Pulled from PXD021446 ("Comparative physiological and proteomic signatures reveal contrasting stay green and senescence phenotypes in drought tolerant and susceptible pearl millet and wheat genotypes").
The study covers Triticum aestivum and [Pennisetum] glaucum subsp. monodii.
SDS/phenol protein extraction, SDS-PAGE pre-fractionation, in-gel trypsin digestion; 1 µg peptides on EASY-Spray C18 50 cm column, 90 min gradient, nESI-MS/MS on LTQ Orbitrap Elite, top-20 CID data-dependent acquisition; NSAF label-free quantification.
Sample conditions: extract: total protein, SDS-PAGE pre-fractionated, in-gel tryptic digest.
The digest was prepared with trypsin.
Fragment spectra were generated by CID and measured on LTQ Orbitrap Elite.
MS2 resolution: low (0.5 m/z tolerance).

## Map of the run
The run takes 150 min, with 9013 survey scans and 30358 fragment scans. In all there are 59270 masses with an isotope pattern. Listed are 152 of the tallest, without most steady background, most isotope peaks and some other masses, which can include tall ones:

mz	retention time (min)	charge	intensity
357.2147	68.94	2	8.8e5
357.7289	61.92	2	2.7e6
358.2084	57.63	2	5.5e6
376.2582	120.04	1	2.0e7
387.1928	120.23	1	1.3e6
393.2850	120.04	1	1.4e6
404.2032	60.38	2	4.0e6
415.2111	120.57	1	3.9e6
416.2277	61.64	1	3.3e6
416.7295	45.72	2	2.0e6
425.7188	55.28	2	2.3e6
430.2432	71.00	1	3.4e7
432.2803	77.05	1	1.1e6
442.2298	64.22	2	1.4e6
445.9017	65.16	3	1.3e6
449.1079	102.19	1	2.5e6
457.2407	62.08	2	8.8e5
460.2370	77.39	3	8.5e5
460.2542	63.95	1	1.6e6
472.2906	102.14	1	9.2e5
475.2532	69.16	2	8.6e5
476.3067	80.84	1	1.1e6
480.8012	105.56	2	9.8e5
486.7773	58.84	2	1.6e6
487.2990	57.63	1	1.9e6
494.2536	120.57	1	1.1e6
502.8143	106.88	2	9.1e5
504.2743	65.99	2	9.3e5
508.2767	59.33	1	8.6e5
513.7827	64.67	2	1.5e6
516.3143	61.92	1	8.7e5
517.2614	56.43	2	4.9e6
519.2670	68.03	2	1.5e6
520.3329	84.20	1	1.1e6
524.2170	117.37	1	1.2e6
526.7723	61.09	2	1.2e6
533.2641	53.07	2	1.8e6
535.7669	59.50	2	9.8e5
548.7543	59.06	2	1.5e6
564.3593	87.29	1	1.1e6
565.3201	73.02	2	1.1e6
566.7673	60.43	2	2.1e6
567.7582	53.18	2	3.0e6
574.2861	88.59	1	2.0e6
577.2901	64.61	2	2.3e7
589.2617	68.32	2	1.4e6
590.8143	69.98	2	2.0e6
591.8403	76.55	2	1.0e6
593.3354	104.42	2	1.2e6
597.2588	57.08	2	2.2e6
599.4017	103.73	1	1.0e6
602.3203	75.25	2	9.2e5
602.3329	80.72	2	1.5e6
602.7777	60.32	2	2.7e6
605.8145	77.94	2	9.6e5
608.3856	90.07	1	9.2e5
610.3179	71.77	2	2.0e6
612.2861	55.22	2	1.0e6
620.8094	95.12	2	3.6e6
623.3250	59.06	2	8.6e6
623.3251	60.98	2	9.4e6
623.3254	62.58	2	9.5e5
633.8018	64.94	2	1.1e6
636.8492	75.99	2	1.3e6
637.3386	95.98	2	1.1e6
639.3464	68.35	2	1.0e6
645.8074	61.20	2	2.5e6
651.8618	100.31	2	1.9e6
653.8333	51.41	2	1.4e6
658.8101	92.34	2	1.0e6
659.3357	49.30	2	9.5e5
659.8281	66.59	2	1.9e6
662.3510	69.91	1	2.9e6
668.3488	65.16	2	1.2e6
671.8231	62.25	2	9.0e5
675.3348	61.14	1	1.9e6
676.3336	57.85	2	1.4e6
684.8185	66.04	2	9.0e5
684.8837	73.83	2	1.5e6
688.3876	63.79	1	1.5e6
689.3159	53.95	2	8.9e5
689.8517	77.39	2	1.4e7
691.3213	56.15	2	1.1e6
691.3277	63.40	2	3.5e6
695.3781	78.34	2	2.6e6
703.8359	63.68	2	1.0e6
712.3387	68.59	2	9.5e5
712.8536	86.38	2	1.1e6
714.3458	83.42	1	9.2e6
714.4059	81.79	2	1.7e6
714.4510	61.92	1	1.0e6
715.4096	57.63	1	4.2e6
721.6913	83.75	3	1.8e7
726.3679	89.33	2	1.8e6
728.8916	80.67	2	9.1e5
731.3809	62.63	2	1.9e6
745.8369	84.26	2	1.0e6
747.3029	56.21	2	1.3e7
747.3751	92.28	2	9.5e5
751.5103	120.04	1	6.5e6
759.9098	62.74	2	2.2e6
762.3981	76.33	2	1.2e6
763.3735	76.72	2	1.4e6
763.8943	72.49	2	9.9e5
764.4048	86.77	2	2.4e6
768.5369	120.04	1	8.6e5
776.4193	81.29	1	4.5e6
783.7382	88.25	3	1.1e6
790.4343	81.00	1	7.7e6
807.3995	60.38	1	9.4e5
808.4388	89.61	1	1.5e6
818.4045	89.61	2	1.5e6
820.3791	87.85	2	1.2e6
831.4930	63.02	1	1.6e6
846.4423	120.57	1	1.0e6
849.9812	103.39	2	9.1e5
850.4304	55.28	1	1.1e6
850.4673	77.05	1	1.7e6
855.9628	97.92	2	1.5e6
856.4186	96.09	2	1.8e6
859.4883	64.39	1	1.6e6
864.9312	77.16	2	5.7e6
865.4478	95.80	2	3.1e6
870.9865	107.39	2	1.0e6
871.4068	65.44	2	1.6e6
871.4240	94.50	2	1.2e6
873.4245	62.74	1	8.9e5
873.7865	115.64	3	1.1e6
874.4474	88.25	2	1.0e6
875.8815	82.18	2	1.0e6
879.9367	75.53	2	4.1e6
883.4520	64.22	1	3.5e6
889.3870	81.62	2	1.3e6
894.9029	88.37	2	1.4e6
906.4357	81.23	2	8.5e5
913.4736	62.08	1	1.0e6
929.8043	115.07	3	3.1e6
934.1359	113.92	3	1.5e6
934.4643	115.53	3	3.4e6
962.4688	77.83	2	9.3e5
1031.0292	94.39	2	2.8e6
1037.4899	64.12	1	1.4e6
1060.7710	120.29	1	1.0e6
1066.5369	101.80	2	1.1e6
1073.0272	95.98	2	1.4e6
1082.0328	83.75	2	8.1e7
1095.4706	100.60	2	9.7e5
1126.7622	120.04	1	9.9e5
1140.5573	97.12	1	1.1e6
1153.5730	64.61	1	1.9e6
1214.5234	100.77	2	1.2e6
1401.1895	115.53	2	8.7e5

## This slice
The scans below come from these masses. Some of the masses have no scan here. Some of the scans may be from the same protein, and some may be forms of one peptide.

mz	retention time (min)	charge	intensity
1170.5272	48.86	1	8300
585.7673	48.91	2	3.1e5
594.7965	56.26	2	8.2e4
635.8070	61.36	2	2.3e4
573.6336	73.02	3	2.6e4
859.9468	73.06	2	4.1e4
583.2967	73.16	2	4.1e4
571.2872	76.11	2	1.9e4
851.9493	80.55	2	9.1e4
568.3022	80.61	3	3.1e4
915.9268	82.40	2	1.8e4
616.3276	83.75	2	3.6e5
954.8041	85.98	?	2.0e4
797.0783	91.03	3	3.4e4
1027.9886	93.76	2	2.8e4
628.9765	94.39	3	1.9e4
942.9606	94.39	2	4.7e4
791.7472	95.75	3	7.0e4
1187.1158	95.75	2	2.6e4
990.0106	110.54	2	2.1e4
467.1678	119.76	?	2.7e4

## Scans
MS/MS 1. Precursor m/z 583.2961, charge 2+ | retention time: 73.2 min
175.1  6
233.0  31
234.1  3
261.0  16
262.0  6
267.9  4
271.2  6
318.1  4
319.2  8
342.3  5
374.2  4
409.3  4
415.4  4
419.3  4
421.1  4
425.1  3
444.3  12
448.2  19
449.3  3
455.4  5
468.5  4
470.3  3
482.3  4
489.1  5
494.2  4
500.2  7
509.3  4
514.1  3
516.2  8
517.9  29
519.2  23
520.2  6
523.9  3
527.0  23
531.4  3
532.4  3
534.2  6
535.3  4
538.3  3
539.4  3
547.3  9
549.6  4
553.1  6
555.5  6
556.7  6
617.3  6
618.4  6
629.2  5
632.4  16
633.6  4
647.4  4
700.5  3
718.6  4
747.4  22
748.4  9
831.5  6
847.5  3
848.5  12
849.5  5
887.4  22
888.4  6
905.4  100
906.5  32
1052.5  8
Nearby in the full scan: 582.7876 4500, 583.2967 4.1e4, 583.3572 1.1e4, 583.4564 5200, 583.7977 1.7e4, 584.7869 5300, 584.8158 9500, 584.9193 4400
Best candidate: IFGTDLAEGSR (very strong)
Ions assigned: y1 = 175.1; a2 = 233.0; b2 = 261.0; y3 = 319.2; y7++ = 374.2; b4 = 419.3; y9-H2O++ = 444.3; y4 = 448.2; y4 13C = 449.3; b5-H2O = 516.2; y10-H2O++ = 517.9; y5 = 519.2; y5 13C = 520.2; y10++ = 527.0; b5 = 534.2; b6-H2O = 629.2; y6 = 632.4; y6 13C = 633.6; b6 = 647.4; y7 = 747.4; y7 13C = 748.4; y8-NH3 = 831.5; b8 = 847.5; y8 = 848.5; y8 13C = 849.5; y9-H2O = 887.4; y9 = 905.4; y9 13C = 906.5; y10 = 1052.5

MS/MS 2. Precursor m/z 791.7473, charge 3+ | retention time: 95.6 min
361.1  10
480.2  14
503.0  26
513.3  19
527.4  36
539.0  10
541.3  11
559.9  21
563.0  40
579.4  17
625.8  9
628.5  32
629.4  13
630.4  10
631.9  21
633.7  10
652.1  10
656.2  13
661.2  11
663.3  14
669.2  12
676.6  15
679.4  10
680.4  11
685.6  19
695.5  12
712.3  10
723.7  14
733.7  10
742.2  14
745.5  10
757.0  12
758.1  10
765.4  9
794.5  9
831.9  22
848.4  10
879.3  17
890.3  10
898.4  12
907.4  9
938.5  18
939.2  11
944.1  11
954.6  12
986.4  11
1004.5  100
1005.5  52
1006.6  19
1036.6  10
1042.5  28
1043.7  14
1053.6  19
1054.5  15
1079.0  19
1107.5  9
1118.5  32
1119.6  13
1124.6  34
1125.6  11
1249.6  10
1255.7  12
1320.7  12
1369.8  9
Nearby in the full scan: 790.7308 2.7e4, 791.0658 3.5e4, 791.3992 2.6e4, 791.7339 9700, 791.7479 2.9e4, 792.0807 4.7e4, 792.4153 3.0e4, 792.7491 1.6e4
Best candidate: LIGDAAK(carb)NQVAMNPINTVFDAK (strong)
Ions assigned: y4 = 480.2; y9++ = 503.0; a6 = 513.3; b10++ = 527.4; b6 = 541.3; y10++ = 559.9; b11++ = 563.0; y5 = 579.4; y11++ = 625.8; b12++ = 628.5; y12++ = 661.2; y6-NH3 = 663.3; y6 = 680.4; b13++ = 685.6; y7 = 794.5; y15++ = 831.9; b17++ = 898.4; y8 = 907.4; b18-H2O++ = 938.5; b9 = 954.6; y9 = 1004.5; y9 13C = 1005.5; b10 = 1053.6; b10 13C = 1054.5; y10 = 1118.5; y10 13C = 1119.6; b11 = 1124.6; b11 13C = 1125.6; y11 = 1249.6; b12 = 1255.7; y12 = 1320.7; b13 = 1369.8

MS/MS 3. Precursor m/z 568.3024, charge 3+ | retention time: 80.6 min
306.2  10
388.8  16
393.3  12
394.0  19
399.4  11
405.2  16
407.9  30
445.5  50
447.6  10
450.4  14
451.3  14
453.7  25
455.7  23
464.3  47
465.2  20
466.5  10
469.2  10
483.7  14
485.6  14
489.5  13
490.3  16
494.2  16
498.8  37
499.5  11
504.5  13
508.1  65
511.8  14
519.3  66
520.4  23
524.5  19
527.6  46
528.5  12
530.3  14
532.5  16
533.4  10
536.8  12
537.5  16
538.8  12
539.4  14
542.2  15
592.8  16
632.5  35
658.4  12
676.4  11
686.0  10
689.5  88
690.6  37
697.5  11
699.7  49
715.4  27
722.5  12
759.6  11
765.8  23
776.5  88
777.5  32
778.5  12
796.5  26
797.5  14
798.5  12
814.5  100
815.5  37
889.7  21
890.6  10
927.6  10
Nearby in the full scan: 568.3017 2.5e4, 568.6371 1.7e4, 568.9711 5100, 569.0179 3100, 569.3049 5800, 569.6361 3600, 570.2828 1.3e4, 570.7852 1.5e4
Best candidate: QATK(carb)DAGVISGLNVMR (moderate) or (carb)-QATKDAGVISGLNVMR (very weak)
The peaks do not settle the modification site.
Ions assigned (best match): b8++ = 407.9; y8++ = 445.5; b9++ = 464.3; b10-H2O++ = 498.8; b10++ = 508.1; y4 = 519.3; y4 13C = 520.4; b11-H2O++ = 527.6; y5 = 632.5; b6 = 658.4; y6 = 689.5; y6 13C = 690.6; b7-H2O = 697.5; b14++ = 699.7; b7 = 715.4; y7 = 776.5; y7 13C = 777.5; b8-H2O = 796.5; b8-H2O 13C = 797.5; b8 = 814.5; b8 13C = 815.5; y8 = 889.7; y8 13C = 890.6; b9 = 927.6

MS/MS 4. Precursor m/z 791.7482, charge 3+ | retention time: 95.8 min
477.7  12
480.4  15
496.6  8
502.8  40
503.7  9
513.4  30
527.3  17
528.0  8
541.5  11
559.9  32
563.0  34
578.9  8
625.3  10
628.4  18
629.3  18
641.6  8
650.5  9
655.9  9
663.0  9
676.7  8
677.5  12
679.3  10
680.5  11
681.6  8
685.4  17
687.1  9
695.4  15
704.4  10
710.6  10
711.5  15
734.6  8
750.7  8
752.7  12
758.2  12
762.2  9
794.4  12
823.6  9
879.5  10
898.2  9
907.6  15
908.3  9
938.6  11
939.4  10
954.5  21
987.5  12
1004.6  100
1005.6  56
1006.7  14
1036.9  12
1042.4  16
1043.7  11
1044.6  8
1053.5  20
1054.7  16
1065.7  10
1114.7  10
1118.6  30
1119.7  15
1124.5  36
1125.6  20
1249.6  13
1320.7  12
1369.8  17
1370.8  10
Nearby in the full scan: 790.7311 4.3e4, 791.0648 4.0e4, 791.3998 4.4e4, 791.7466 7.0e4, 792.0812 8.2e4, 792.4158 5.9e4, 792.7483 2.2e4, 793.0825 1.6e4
Same precursor as scan 2 and at about the same time. Recurring here: scan 2's y7, y8, y9, y9++, y10, y10++, y11 and y12.
Best candidate: LIGDAAK(carb)NQVAMNPINTVFDAK (moderate) or (carb)-LIGDAAKNQVAMNPINTVFDAK (very weak)
The peaks do not settle the modification site.
Ions assigned (best match): y9++ = 502.8; a6 = 513.4; b10++ = 527.3; y10++ = 559.9; b11++ = 563.0; b12++ = 628.4; y6 = 680.5; b13++ = 685.4; b7-NH3 = 695.4; y13++ = 710.6; y7 = 794.4; b17++ = 898.2; y8 = 907.6; b18-H2O++ = 938.6; b9 = 954.5; y9-NH3 = 987.5; y9 = 1004.6; y9 13C = 1005.6; b10 = 1053.5; b10 13C = 1054.7; y10 = 1118.6; y10 13C = 1119.7; b11 = 1124.5; b11 13C = 1125.6; y11 = 1249.6; y12 = 1320.7; b13 = 1369.8; b13 13C = 1370.8

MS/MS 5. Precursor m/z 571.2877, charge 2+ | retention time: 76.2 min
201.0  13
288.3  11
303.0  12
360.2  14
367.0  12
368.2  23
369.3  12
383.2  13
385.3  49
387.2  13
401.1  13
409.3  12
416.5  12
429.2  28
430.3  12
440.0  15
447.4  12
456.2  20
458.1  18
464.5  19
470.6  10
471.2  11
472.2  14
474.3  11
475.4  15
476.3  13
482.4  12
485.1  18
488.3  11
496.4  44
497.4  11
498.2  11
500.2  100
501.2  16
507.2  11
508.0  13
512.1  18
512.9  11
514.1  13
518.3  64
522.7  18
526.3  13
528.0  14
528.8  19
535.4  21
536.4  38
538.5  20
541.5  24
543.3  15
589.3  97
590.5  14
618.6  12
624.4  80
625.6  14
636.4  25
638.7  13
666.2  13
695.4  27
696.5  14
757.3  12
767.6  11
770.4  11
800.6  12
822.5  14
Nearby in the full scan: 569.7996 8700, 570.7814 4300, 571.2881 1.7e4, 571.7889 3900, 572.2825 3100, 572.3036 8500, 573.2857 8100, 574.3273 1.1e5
Best candidate: (ac)-MEGSAAPAPLR (very strong)
Ions assigned: y2 = 288.3; b2 = 303.0; b3 = 360.2; y3 = 385.3; b4-H2O = 429.2; b4 = 447.4; y4 = 456.2; b5-H2O = 500.2; b5-H2O 13C = 501.2; b5 = 518.3; b6 = 589.3; b6 13C = 590.5; y6 = 624.4; y7 = 695.4; y7 13C = 696.5; b8 = 757.3

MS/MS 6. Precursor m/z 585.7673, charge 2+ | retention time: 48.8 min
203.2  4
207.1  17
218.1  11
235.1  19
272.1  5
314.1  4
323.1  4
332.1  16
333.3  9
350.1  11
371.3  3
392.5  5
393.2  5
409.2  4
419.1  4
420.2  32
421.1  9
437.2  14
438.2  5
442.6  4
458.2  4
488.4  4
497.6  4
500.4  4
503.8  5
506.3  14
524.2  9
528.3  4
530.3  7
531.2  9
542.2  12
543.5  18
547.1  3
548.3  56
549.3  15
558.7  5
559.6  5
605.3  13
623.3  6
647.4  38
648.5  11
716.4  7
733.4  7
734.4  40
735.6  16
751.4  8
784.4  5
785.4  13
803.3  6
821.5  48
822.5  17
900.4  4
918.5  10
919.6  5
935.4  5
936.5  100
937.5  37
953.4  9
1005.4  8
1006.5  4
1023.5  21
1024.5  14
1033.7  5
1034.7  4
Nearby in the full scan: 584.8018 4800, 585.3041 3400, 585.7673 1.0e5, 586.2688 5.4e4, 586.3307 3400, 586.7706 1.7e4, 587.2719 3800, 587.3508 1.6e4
Best candidate: FSDSSVQSDAK (very strong)
Ions assigned: a2 = 207.1; y2 = 218.1; b2 = 235.1; b3-H2O = 332.1; b3 = 350.1; a4 = 409.2; b4-H2O = 419.1; y4 = 420.2; y4 13C = 421.1; b4 = 437.2; b4 13C = 438.2; b5-H2O = 506.3; b5 = 524.2; y5-H2O = 530.3; y5-NH3 = 531.2; y5 = 548.3; y5 13C = 549.3; b6-H2O = 605.3; b6 = 623.3; y6 = 647.4; y6 13C = 648.5; y7-H2O = 716.4; b7-H2O = 733.4; y7 = 734.4; y7 13C = 735.6; b7 = 751.4; y8 = 821.5; y8 13C = 822.5; y9-H2O = 918.5; y9-H2O 13C = 919.6; b9-H2O = 935.4; y9 = 936.5; y9 13C = 937.5; b9 = 953.4; y10-H2O = 1005.4; y10 = 1023.5

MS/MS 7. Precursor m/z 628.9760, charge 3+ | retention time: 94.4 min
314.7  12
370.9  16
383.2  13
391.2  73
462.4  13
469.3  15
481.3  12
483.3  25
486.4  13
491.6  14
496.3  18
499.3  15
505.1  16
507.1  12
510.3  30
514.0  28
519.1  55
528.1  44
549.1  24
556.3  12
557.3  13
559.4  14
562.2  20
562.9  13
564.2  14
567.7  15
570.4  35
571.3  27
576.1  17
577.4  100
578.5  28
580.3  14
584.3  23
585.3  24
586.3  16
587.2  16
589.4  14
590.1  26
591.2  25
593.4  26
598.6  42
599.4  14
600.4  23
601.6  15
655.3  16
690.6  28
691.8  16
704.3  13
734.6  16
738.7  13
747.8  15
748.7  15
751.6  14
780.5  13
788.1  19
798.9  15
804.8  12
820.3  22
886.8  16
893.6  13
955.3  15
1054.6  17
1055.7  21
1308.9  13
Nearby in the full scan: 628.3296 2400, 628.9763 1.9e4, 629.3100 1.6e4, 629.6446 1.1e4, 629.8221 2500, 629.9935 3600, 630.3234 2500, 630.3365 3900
Best candidate: no confident match

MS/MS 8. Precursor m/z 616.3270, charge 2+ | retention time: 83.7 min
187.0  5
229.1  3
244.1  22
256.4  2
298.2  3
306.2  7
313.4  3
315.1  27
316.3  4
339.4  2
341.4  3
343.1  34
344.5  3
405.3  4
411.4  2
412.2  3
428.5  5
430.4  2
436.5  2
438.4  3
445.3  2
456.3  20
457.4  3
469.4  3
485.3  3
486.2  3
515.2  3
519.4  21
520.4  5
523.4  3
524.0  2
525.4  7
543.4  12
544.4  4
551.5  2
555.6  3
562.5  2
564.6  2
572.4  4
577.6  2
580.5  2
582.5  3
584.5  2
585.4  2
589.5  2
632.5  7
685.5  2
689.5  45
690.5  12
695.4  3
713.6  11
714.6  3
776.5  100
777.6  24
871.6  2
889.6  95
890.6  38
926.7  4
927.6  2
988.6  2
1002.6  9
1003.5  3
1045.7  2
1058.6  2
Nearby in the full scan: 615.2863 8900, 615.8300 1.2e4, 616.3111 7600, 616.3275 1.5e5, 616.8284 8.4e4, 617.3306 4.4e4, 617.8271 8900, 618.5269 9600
Best candidate: DAGVISGLNVMR (very strong)
Ions assigned: b3 = 244.1; y2 = 306.2; a4 = 315.1; b4 = 343.1; y3 = 405.3; b5-H2O = 438.4; y8++ = 445.3; b5 = 456.3; b5 13C = 457.4; y4 = 519.4; y4 13C = 520.4; y10++ = 523.4; b6-H2O = 525.4; b6 = 543.4; b6 13C = 544.4; a7 = 572.4; y5 = 632.5; y6 = 689.5; y6 13C = 690.5; b8-H2O = 695.4; b8 = 713.6; b8 13C = 714.6; y7 = 776.5; y7 13C = 777.6; y8-H2O = 871.6; y8 = 889.6; y8 13C = 890.6; b10 = 926.7; b10 13C = 927.6; y9 = 988.6; y10 = 1045.7

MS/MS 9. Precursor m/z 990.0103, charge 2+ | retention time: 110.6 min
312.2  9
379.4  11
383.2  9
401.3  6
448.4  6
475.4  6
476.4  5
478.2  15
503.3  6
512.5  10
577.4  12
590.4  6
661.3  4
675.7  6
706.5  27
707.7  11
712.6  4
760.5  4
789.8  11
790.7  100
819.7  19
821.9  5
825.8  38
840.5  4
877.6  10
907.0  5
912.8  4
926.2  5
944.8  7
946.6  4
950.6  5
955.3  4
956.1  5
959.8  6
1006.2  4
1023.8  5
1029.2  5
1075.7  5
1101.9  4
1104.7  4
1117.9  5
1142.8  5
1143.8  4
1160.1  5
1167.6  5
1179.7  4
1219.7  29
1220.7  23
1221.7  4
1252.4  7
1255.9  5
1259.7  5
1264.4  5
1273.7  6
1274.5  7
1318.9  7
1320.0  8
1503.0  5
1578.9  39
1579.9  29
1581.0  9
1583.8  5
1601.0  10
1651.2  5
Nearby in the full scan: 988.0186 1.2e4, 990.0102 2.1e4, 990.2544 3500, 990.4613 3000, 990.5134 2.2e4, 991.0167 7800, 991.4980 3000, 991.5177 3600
Best candidate: DLTAPYVDDGLIEVVGFR (very strong)
Ions assigned: b3-H2O = 312.2; y3 = 379.4; b4-H2O = 383.2; b4 = 401.3; y4 = 478.2; y5 = 577.4; b6 = 661.3; y6 = 706.5; b7 = 760.5; y7 = 819.7; y15++ = 825.8; y10 = 1104.7; b11-H2O = 1142.8; b11-H2O 13C = 1143.8; y11 = 1219.7; y11 13C = 1220.7; b12-H2O = 1255.9; b12 = 1273.7; y12 = 1318.9; y14 = 1578.9; y14 13C = 1579.9; b15 = 1601.0

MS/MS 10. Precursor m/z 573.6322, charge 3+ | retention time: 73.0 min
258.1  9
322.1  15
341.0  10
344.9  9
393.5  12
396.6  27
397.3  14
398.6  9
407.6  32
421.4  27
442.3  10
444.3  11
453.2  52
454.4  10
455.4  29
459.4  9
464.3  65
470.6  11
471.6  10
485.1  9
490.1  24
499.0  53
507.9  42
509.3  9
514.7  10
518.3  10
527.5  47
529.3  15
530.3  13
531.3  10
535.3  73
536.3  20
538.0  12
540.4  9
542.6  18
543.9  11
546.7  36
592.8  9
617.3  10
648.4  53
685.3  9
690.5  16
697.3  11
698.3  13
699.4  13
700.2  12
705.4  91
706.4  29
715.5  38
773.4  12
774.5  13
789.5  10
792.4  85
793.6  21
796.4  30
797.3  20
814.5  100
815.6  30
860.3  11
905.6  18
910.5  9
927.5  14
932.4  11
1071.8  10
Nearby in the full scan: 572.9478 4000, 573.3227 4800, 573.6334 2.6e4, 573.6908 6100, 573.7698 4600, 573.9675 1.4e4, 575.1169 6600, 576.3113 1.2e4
Best candidate: QATK(carb)DAGVISGLNVM(ox)R (moderate) or (carb)-QATKDAGVISGLNVM(ox)R (very weak)
The peaks do not settle the modification site.
Ions assigned (best match): y2 = 322.1; b8++ = 407.6; y3 = 421.4; a4 or y8-H2O++ = 444.3; y8++ = 453.2; b9-H2O++ or b4-NH3 = 455.4; b9++ = 464.3; b10-H2O++ = 499.0; b10++ = 507.9; y4-NH3 = 518.3; b11-H2O++ = 527.5; y4 = 535.3; b12++ = 592.8; y5 = 648.4; b7-NH3 = 698.3; b14++ = 699.4; y6 = 705.4; y6 13C = 706.4; b7 = 715.5; y7-H2O = 774.5; y7 = 792.4; y7 13C = 793.6; b8 = 814.5; b8 13C = 815.6; y8 = 905.6; b9 = 927.5

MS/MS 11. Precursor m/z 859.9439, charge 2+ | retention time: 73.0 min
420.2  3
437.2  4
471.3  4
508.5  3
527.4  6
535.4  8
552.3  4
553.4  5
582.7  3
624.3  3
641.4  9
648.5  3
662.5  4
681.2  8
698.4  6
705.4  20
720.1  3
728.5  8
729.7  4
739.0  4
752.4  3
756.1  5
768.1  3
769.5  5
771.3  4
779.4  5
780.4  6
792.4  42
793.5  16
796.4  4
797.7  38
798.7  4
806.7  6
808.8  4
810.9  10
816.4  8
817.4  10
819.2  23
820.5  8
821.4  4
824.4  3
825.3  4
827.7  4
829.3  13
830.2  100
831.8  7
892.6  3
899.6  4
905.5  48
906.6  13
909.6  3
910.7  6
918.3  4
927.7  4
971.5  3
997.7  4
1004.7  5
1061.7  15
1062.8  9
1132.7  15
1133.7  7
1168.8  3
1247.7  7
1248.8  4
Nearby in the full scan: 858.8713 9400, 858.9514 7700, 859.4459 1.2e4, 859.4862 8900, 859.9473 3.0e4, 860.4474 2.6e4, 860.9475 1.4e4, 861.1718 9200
Best candidate: (carb)-QATKDAGVISGLNVM(ox)R (weak) or QATK(carb)DAGVISGLNVM(ox)R (very weak)
The peaks do not settle the modification site.
Ions assigned (best match): y4 = 535.4; b6-NH3 = 641.4; y5 = 648.5; b7-NH3 = 698.4; y6 = 705.4; y7 = 792.4; y7 13C = 793.5; b8-H2O = 796.4; y8 = 905.5; y8 13C = 906.6; b9-H2O = 909.6; b9 = 927.7; y9 = 1004.7; y10 = 1061.7; y10 13C = 1062.8; y11 = 1132.7; y11 13C = 1133.7; y12 = 1247.7; y12 13C = 1248.8

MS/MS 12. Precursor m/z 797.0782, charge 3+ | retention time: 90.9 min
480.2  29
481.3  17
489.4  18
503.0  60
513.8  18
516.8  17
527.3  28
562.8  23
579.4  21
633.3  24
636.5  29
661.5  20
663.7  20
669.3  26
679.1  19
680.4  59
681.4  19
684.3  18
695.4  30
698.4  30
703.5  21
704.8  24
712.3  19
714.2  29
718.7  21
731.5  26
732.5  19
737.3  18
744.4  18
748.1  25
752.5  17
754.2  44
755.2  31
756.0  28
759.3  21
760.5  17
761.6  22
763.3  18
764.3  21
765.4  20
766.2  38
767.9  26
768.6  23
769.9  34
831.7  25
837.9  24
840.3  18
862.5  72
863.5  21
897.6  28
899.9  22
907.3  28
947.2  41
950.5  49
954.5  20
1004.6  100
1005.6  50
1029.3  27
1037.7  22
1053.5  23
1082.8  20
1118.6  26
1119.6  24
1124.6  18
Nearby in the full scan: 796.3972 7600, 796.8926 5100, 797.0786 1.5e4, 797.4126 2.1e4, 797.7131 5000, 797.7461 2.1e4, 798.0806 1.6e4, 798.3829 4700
Compared with scan 2, the neutral mass is about 15.99 Da heavier. Shared peaks include scan 2's b11, b11++, y4, y5, y6, y9, y9++ and y10. Moved by the same mass, divided by the ion's charge: that scan's b12++ to 636.5, y11++ to 633.3, y12++ to 669.3.
Best candidate: LIGDAAK(carb)NQVAM(ox)NPINTVFDAK (strong)
Ions assigned: y4 = 480.2; y9++ = 503.0; b10++ = 527.3; b11++ = 562.8; y5 = 579.4; y11++ = 633.3; b12++ = 636.5; y12++ = 669.3; y6 = 680.4; y6 13C = 681.4; b9 = 954.5; y9 = 1004.6; y9 13C = 1005.6; b19++ = 1029.3; b10 or y19++ = 1053.5; y10 = 1118.6; b11 = 1124.6

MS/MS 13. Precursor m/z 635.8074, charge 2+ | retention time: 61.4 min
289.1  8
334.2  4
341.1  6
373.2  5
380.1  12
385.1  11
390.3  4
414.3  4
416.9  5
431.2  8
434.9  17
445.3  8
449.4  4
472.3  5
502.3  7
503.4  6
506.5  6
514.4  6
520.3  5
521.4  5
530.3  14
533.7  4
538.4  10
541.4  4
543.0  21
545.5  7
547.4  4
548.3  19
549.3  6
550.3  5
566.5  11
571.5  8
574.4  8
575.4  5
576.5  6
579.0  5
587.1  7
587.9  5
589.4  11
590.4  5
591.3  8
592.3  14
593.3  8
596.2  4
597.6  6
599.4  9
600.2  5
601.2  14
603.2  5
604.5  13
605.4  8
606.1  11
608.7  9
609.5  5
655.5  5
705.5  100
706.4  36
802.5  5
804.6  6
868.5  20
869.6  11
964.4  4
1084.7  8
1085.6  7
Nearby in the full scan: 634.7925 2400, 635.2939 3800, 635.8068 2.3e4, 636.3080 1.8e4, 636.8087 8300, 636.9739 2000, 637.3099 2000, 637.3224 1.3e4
Best candidate: SVSEYPYGVNR (very strong)
Ions assigned: y2 = 289.1; b4-H2O = 385.1; y7++ = 434.9; y4 = 445.3; a5 = 538.4; y9++ = 543.0; b5-H2O = 548.3; b5-H2O 13C = 549.3; b5 = 566.5; y6 = 705.5; y6 13C = 706.4; y7 = 868.5; y7 13C = 869.6; b9-H2O = 964.4; y9 = 1084.7

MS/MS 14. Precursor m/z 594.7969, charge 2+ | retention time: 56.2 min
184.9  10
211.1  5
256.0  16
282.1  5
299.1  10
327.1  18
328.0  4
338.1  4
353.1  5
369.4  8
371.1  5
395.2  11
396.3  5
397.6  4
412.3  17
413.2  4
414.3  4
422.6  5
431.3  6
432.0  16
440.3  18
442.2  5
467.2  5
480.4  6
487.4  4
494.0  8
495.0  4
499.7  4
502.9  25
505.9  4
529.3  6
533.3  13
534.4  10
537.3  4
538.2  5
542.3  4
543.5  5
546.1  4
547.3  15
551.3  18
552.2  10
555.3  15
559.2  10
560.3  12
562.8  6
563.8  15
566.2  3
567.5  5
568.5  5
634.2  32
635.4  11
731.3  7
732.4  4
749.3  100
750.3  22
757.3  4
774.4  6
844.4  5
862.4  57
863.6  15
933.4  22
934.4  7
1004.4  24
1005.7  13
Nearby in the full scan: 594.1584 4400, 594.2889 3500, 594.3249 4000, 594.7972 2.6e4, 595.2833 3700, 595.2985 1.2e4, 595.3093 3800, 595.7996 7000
Best candidate: LAAALDSDEQR (very strong)
Ions assigned: b3 = 256.0; b4 = 327.1; a5 = 412.3; y7++ or y3 = 432.0; b5 = 440.3; y8++ = 467.2; y9++ = 502.9; b6-H2O = 537.3; y4 = 547.3; b6 = 555.3; y5 = 634.2; y5 13C = 635.4; y6-H2O = 731.3; y6-H2O 13C = 732.4; y6 = 749.3; y6 13C = 750.3; b8 = 757.3; y7-H2O = 844.4; y7 = 862.4; y8 = 933.4; y8 13C = 934.4; y9 = 1004.4

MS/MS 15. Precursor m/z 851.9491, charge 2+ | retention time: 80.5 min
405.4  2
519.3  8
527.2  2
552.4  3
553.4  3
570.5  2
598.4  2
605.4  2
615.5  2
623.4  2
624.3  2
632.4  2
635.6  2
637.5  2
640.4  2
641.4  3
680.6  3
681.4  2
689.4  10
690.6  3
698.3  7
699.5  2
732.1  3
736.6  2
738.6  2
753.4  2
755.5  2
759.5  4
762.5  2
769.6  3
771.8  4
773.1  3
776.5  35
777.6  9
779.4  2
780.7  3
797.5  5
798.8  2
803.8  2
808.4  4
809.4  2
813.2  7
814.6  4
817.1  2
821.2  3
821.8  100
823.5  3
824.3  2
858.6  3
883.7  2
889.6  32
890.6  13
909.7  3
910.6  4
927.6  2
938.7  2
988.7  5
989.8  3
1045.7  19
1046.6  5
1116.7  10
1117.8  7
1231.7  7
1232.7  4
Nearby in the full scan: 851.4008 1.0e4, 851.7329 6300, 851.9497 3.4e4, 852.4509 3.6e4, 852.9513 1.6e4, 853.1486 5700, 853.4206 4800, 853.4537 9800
Against scan 8, the neutral mass is about 471.24 Da heavier. Recurring here: scan 8's y4, y5, y6, y7, y8, y9 and y10. Shifted by that mass: scan 8's b4 to 814.6 (b8 here), b5 to 927.6 (b9 here).
Best candidate: QATK(carb)DAGVISGLNVMR (moderate) or (carb)-QATKDAGVISGLNVMR (very weak)
The peaks do not settle the modification site.
Ions assigned (best match): y4 = 519.3; y5 = 632.4; b6-NH3 = 641.4; y6 = 689.4; y6 13C = 690.6; y7-NH3 = 759.5; y7 = 776.5; y7 13C = 777.6; b8-NH3 = 797.5; b8 = 814.6; y8 = 889.6; y8 13C = 890.6; b9-H2O = 909.7; b9-NH3 = 910.6; b9 = 927.6; y9 = 988.7; y9 13C = 989.8; y10 = 1045.7; y10 13C = 1046.6; y11 = 1116.7; y11 13C = 1117.8; y12 = 1231.7; y12 13C = 1232.7

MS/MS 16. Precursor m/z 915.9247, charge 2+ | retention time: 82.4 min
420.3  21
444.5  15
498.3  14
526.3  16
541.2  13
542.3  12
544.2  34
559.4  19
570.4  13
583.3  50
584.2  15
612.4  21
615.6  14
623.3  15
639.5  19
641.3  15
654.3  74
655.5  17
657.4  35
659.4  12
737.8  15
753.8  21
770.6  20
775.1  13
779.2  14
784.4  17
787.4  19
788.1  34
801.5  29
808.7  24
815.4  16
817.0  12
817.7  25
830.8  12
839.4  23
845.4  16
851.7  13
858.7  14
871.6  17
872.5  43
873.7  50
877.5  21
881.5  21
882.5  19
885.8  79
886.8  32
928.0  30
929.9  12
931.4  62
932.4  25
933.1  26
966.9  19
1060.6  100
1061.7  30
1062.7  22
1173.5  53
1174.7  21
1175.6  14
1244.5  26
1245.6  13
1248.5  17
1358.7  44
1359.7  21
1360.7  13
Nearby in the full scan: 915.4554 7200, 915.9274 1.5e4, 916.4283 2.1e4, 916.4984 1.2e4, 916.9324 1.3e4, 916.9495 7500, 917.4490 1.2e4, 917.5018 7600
Best candidate: VDSK(carb)NALENYAYNMR (weak) or (carb)-VDSKNALENYAYNMR (very weak)
The peaks do not settle the modification site.
Ions assigned (best match): y3 = 420.3; b5-NH3 = 570.4; y4 = 583.3; y4 13C = 584.2; b6-NH3 = 641.3; y5 = 654.3; y5 13C = 655.5; y7 = 931.4; y7 13C = 932.4; y8 = 1060.6; y8 13C = 1061.7; y9 = 1173.5; y9 13C = 1174.7; y10 = 1244.5; y10 13C = 1245.6; b11 = 1248.5; y11 = 1358.7; y11 13C = 1359.7

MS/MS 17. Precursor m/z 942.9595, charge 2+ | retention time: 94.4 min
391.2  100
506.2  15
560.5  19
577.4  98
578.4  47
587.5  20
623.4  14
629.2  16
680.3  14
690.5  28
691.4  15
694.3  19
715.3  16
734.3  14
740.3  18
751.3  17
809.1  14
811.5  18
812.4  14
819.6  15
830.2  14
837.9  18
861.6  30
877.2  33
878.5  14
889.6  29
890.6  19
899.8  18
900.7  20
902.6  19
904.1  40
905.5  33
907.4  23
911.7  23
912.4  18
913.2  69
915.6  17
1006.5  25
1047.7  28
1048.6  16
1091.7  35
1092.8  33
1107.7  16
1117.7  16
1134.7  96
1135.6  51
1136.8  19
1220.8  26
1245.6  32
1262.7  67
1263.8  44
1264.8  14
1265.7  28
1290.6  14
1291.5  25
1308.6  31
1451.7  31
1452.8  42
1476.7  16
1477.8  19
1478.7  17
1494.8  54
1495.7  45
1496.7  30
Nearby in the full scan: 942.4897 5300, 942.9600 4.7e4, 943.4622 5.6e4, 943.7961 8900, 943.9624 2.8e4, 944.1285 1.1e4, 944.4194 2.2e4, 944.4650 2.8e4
Best candidate: FSDSSVQSDAK(carb)LWPFK (weak)
Ions assigned: y3 = 391.2; b5-H2O = 506.2; y4 = 577.4; y4 13C = 578.4; b6 = 623.4; y5 = 690.5; y5 13C = 691.4; b7 = 751.3; y6 = 861.6; y7-NH3 = 915.6; b10-H2O = 1006.5; y8 = 1047.7; y8 13C = 1048.6; y9 = 1134.7; y9 13C = 1135.6; y10 = 1262.7; y10 13C = 1263.8; b12-H2O = 1290.6; b12 = 1308.6; b13-H2O = 1476.7; b13-NH3 = 1477.8; b13-NH3 13C = 1478.7; b13 = 1494.8; b13 13C = 1495.7

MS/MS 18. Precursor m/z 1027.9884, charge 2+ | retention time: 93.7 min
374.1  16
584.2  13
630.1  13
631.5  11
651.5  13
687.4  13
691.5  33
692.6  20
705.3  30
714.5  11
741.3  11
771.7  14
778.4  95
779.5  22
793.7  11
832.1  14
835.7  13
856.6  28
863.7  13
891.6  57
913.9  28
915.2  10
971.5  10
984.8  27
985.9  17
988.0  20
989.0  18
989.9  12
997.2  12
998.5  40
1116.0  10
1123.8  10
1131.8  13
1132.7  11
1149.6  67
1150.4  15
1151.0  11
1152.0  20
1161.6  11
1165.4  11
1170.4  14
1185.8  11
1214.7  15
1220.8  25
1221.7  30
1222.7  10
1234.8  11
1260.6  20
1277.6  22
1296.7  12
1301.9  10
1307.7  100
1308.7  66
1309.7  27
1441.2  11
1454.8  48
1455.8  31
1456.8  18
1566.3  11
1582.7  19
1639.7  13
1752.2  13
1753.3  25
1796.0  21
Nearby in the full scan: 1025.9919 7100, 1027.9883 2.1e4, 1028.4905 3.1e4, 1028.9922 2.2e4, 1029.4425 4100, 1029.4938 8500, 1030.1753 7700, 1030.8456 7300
Best candidate: GEDK(carb)QFSAEEISSMVLNK (moderate) or (carb)-GEDKQFSAEEISSMVLNK (very weak)
The peaks do not settle the modification site.
Ions assigned (best match): y3 = 374.1; b5-NH3 = 584.2; y6 = 691.5; y7 = 778.4; y7 13C = 779.5; y8 = 891.6; y10 = 1149.6; y10 13C = 1150.4; y11 = 1220.8; b11-NH3 = 1260.6; b11 = 1277.6; y12 = 1307.7; y12 13C = 1308.7; y13 = 1454.8; y13 13C = 1455.8; b14 or y14 = 1582.7

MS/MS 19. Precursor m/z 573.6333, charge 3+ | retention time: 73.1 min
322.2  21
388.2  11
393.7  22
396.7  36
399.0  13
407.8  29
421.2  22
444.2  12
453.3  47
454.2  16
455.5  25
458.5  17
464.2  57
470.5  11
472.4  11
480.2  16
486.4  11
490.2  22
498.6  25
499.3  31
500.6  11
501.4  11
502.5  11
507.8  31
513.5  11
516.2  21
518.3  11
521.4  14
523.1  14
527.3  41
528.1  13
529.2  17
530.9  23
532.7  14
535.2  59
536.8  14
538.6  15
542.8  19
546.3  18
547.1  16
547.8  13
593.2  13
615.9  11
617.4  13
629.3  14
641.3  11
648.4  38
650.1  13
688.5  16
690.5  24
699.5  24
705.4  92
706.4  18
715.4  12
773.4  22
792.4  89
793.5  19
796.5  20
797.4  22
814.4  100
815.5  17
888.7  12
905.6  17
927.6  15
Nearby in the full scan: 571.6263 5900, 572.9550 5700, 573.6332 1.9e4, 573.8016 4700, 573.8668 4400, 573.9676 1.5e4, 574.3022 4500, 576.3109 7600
Best candidate: QATK(carb)DAGVISGLNVM(ox)R (moderate) or (carb)-QATKDAGVISGLNVM(ox)R (very weak)
The peaks do not settle the modification site.
Ions assigned (best match): y2 = 322.2; y7++ = 396.7; b8++ = 407.8; y3 = 421.2; a4 or y8-H2O++ = 444.2; y8++ = 453.3; b9++ = 464.2; b10++ = 507.8; b11-H2O++ = 527.3; y4 = 535.2; y5 = 648.4; b13++ = 650.1; b14++ = 699.5; y6 = 705.4; y6 13C = 706.4; y7 = 792.4; y7 13C = 793.5; b8 = 814.4; b8 13C = 815.5; y8 = 905.6

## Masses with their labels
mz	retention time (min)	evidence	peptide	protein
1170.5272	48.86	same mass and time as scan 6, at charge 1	FSDSSVQSDAK	Uncharacterized protein (A0A9R1G926)
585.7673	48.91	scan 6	FSDSSVQSDAK	Uncharacterized protein (A0A9R1G926)
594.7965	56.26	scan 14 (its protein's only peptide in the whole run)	LAAALDSDEQR	Uncharacterized protein (A0A3B6IWN5) (rests on one peptide)
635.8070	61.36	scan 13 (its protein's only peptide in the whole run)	SVSEYPYGVNR	Tetraspanin (A0A9R1IUN5) (rests on one peptide)
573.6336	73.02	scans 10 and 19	QATK(carb)DAGVISGLNVM(ox)R (site uncertain)	Uncharacterized protein (A0A9R1G926)
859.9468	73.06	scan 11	(carb)-QATKDAGVISGLNVM(ox)R (uncertain)	Uncharacterized protein (A0A9R1G926), if the peptide is right
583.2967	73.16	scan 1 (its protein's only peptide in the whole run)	IFGTDLAEGSR	alpha-L-fucosidase (A0A9R1H6E2) (rests on one peptide)
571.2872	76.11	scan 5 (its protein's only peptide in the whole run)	(ac)-MEGSAAPAPLR	Thioredoxin reductase (A0A3B6QGX9) (rests on one peptide)
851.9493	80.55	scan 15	QATK(carb)DAGVISGLNVMR (site uncertain)	Uncharacterized protein (A0A9R1G926)
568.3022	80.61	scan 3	QATK(carb)DAGVISGLNVMR (site uncertain)	Uncharacterized protein (A0A9R1G926)
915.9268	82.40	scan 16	VDSK(carb)NALENYAYNMR (site uncertain)	Uncharacterized protein (A0A9R1G926)
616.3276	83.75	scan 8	DAGVISGLNVMR	Uncharacterized protein (A0A9R1G926)
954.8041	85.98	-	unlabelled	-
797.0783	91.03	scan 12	LIGDAAK(carb)NQVAM(ox)NPINTVFDAK	Uncharacterized protein (A0A9R1G926)
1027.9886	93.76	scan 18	GEDK(carb)QFSAEEISSMVLNK (site uncertain)	Uncharacterized protein (A0A9R1G926)
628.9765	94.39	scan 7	unlabelled	-
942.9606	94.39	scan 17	FSDSSVQSDAK(carb)LWPFK (only a guess)	Uncharacterized protein (A0A9R1G926), if the peptide is right
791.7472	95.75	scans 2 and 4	LIGDAAK(carb)NQVAMNPINTVFDAK	Uncharacterized protein (A0A9R1G926)
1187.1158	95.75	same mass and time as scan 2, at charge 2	LIGDAAK(carb)NQVAMNPINTVFDAK	Uncharacterized protein (A0A9R1G926)
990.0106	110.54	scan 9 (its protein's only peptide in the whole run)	DLTAPYVDDGLIEVVGFR	Diacylglycerol kinase (A0A1L6Z983) (rests on one peptide)
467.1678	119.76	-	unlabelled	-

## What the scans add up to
- Scans 2, 3, 4, 6, 8, 10, 12, 15, 16, 18 and 19: 6 peptides of Uncharacterized protein (CFC21_051778, A0A9R1G926, Triticum aestivum). These scans cover residues 53-74, 81-91, 113-130, 160-175 and 542-556 of its 655 residues. Scans 11 and 17 may belong here too.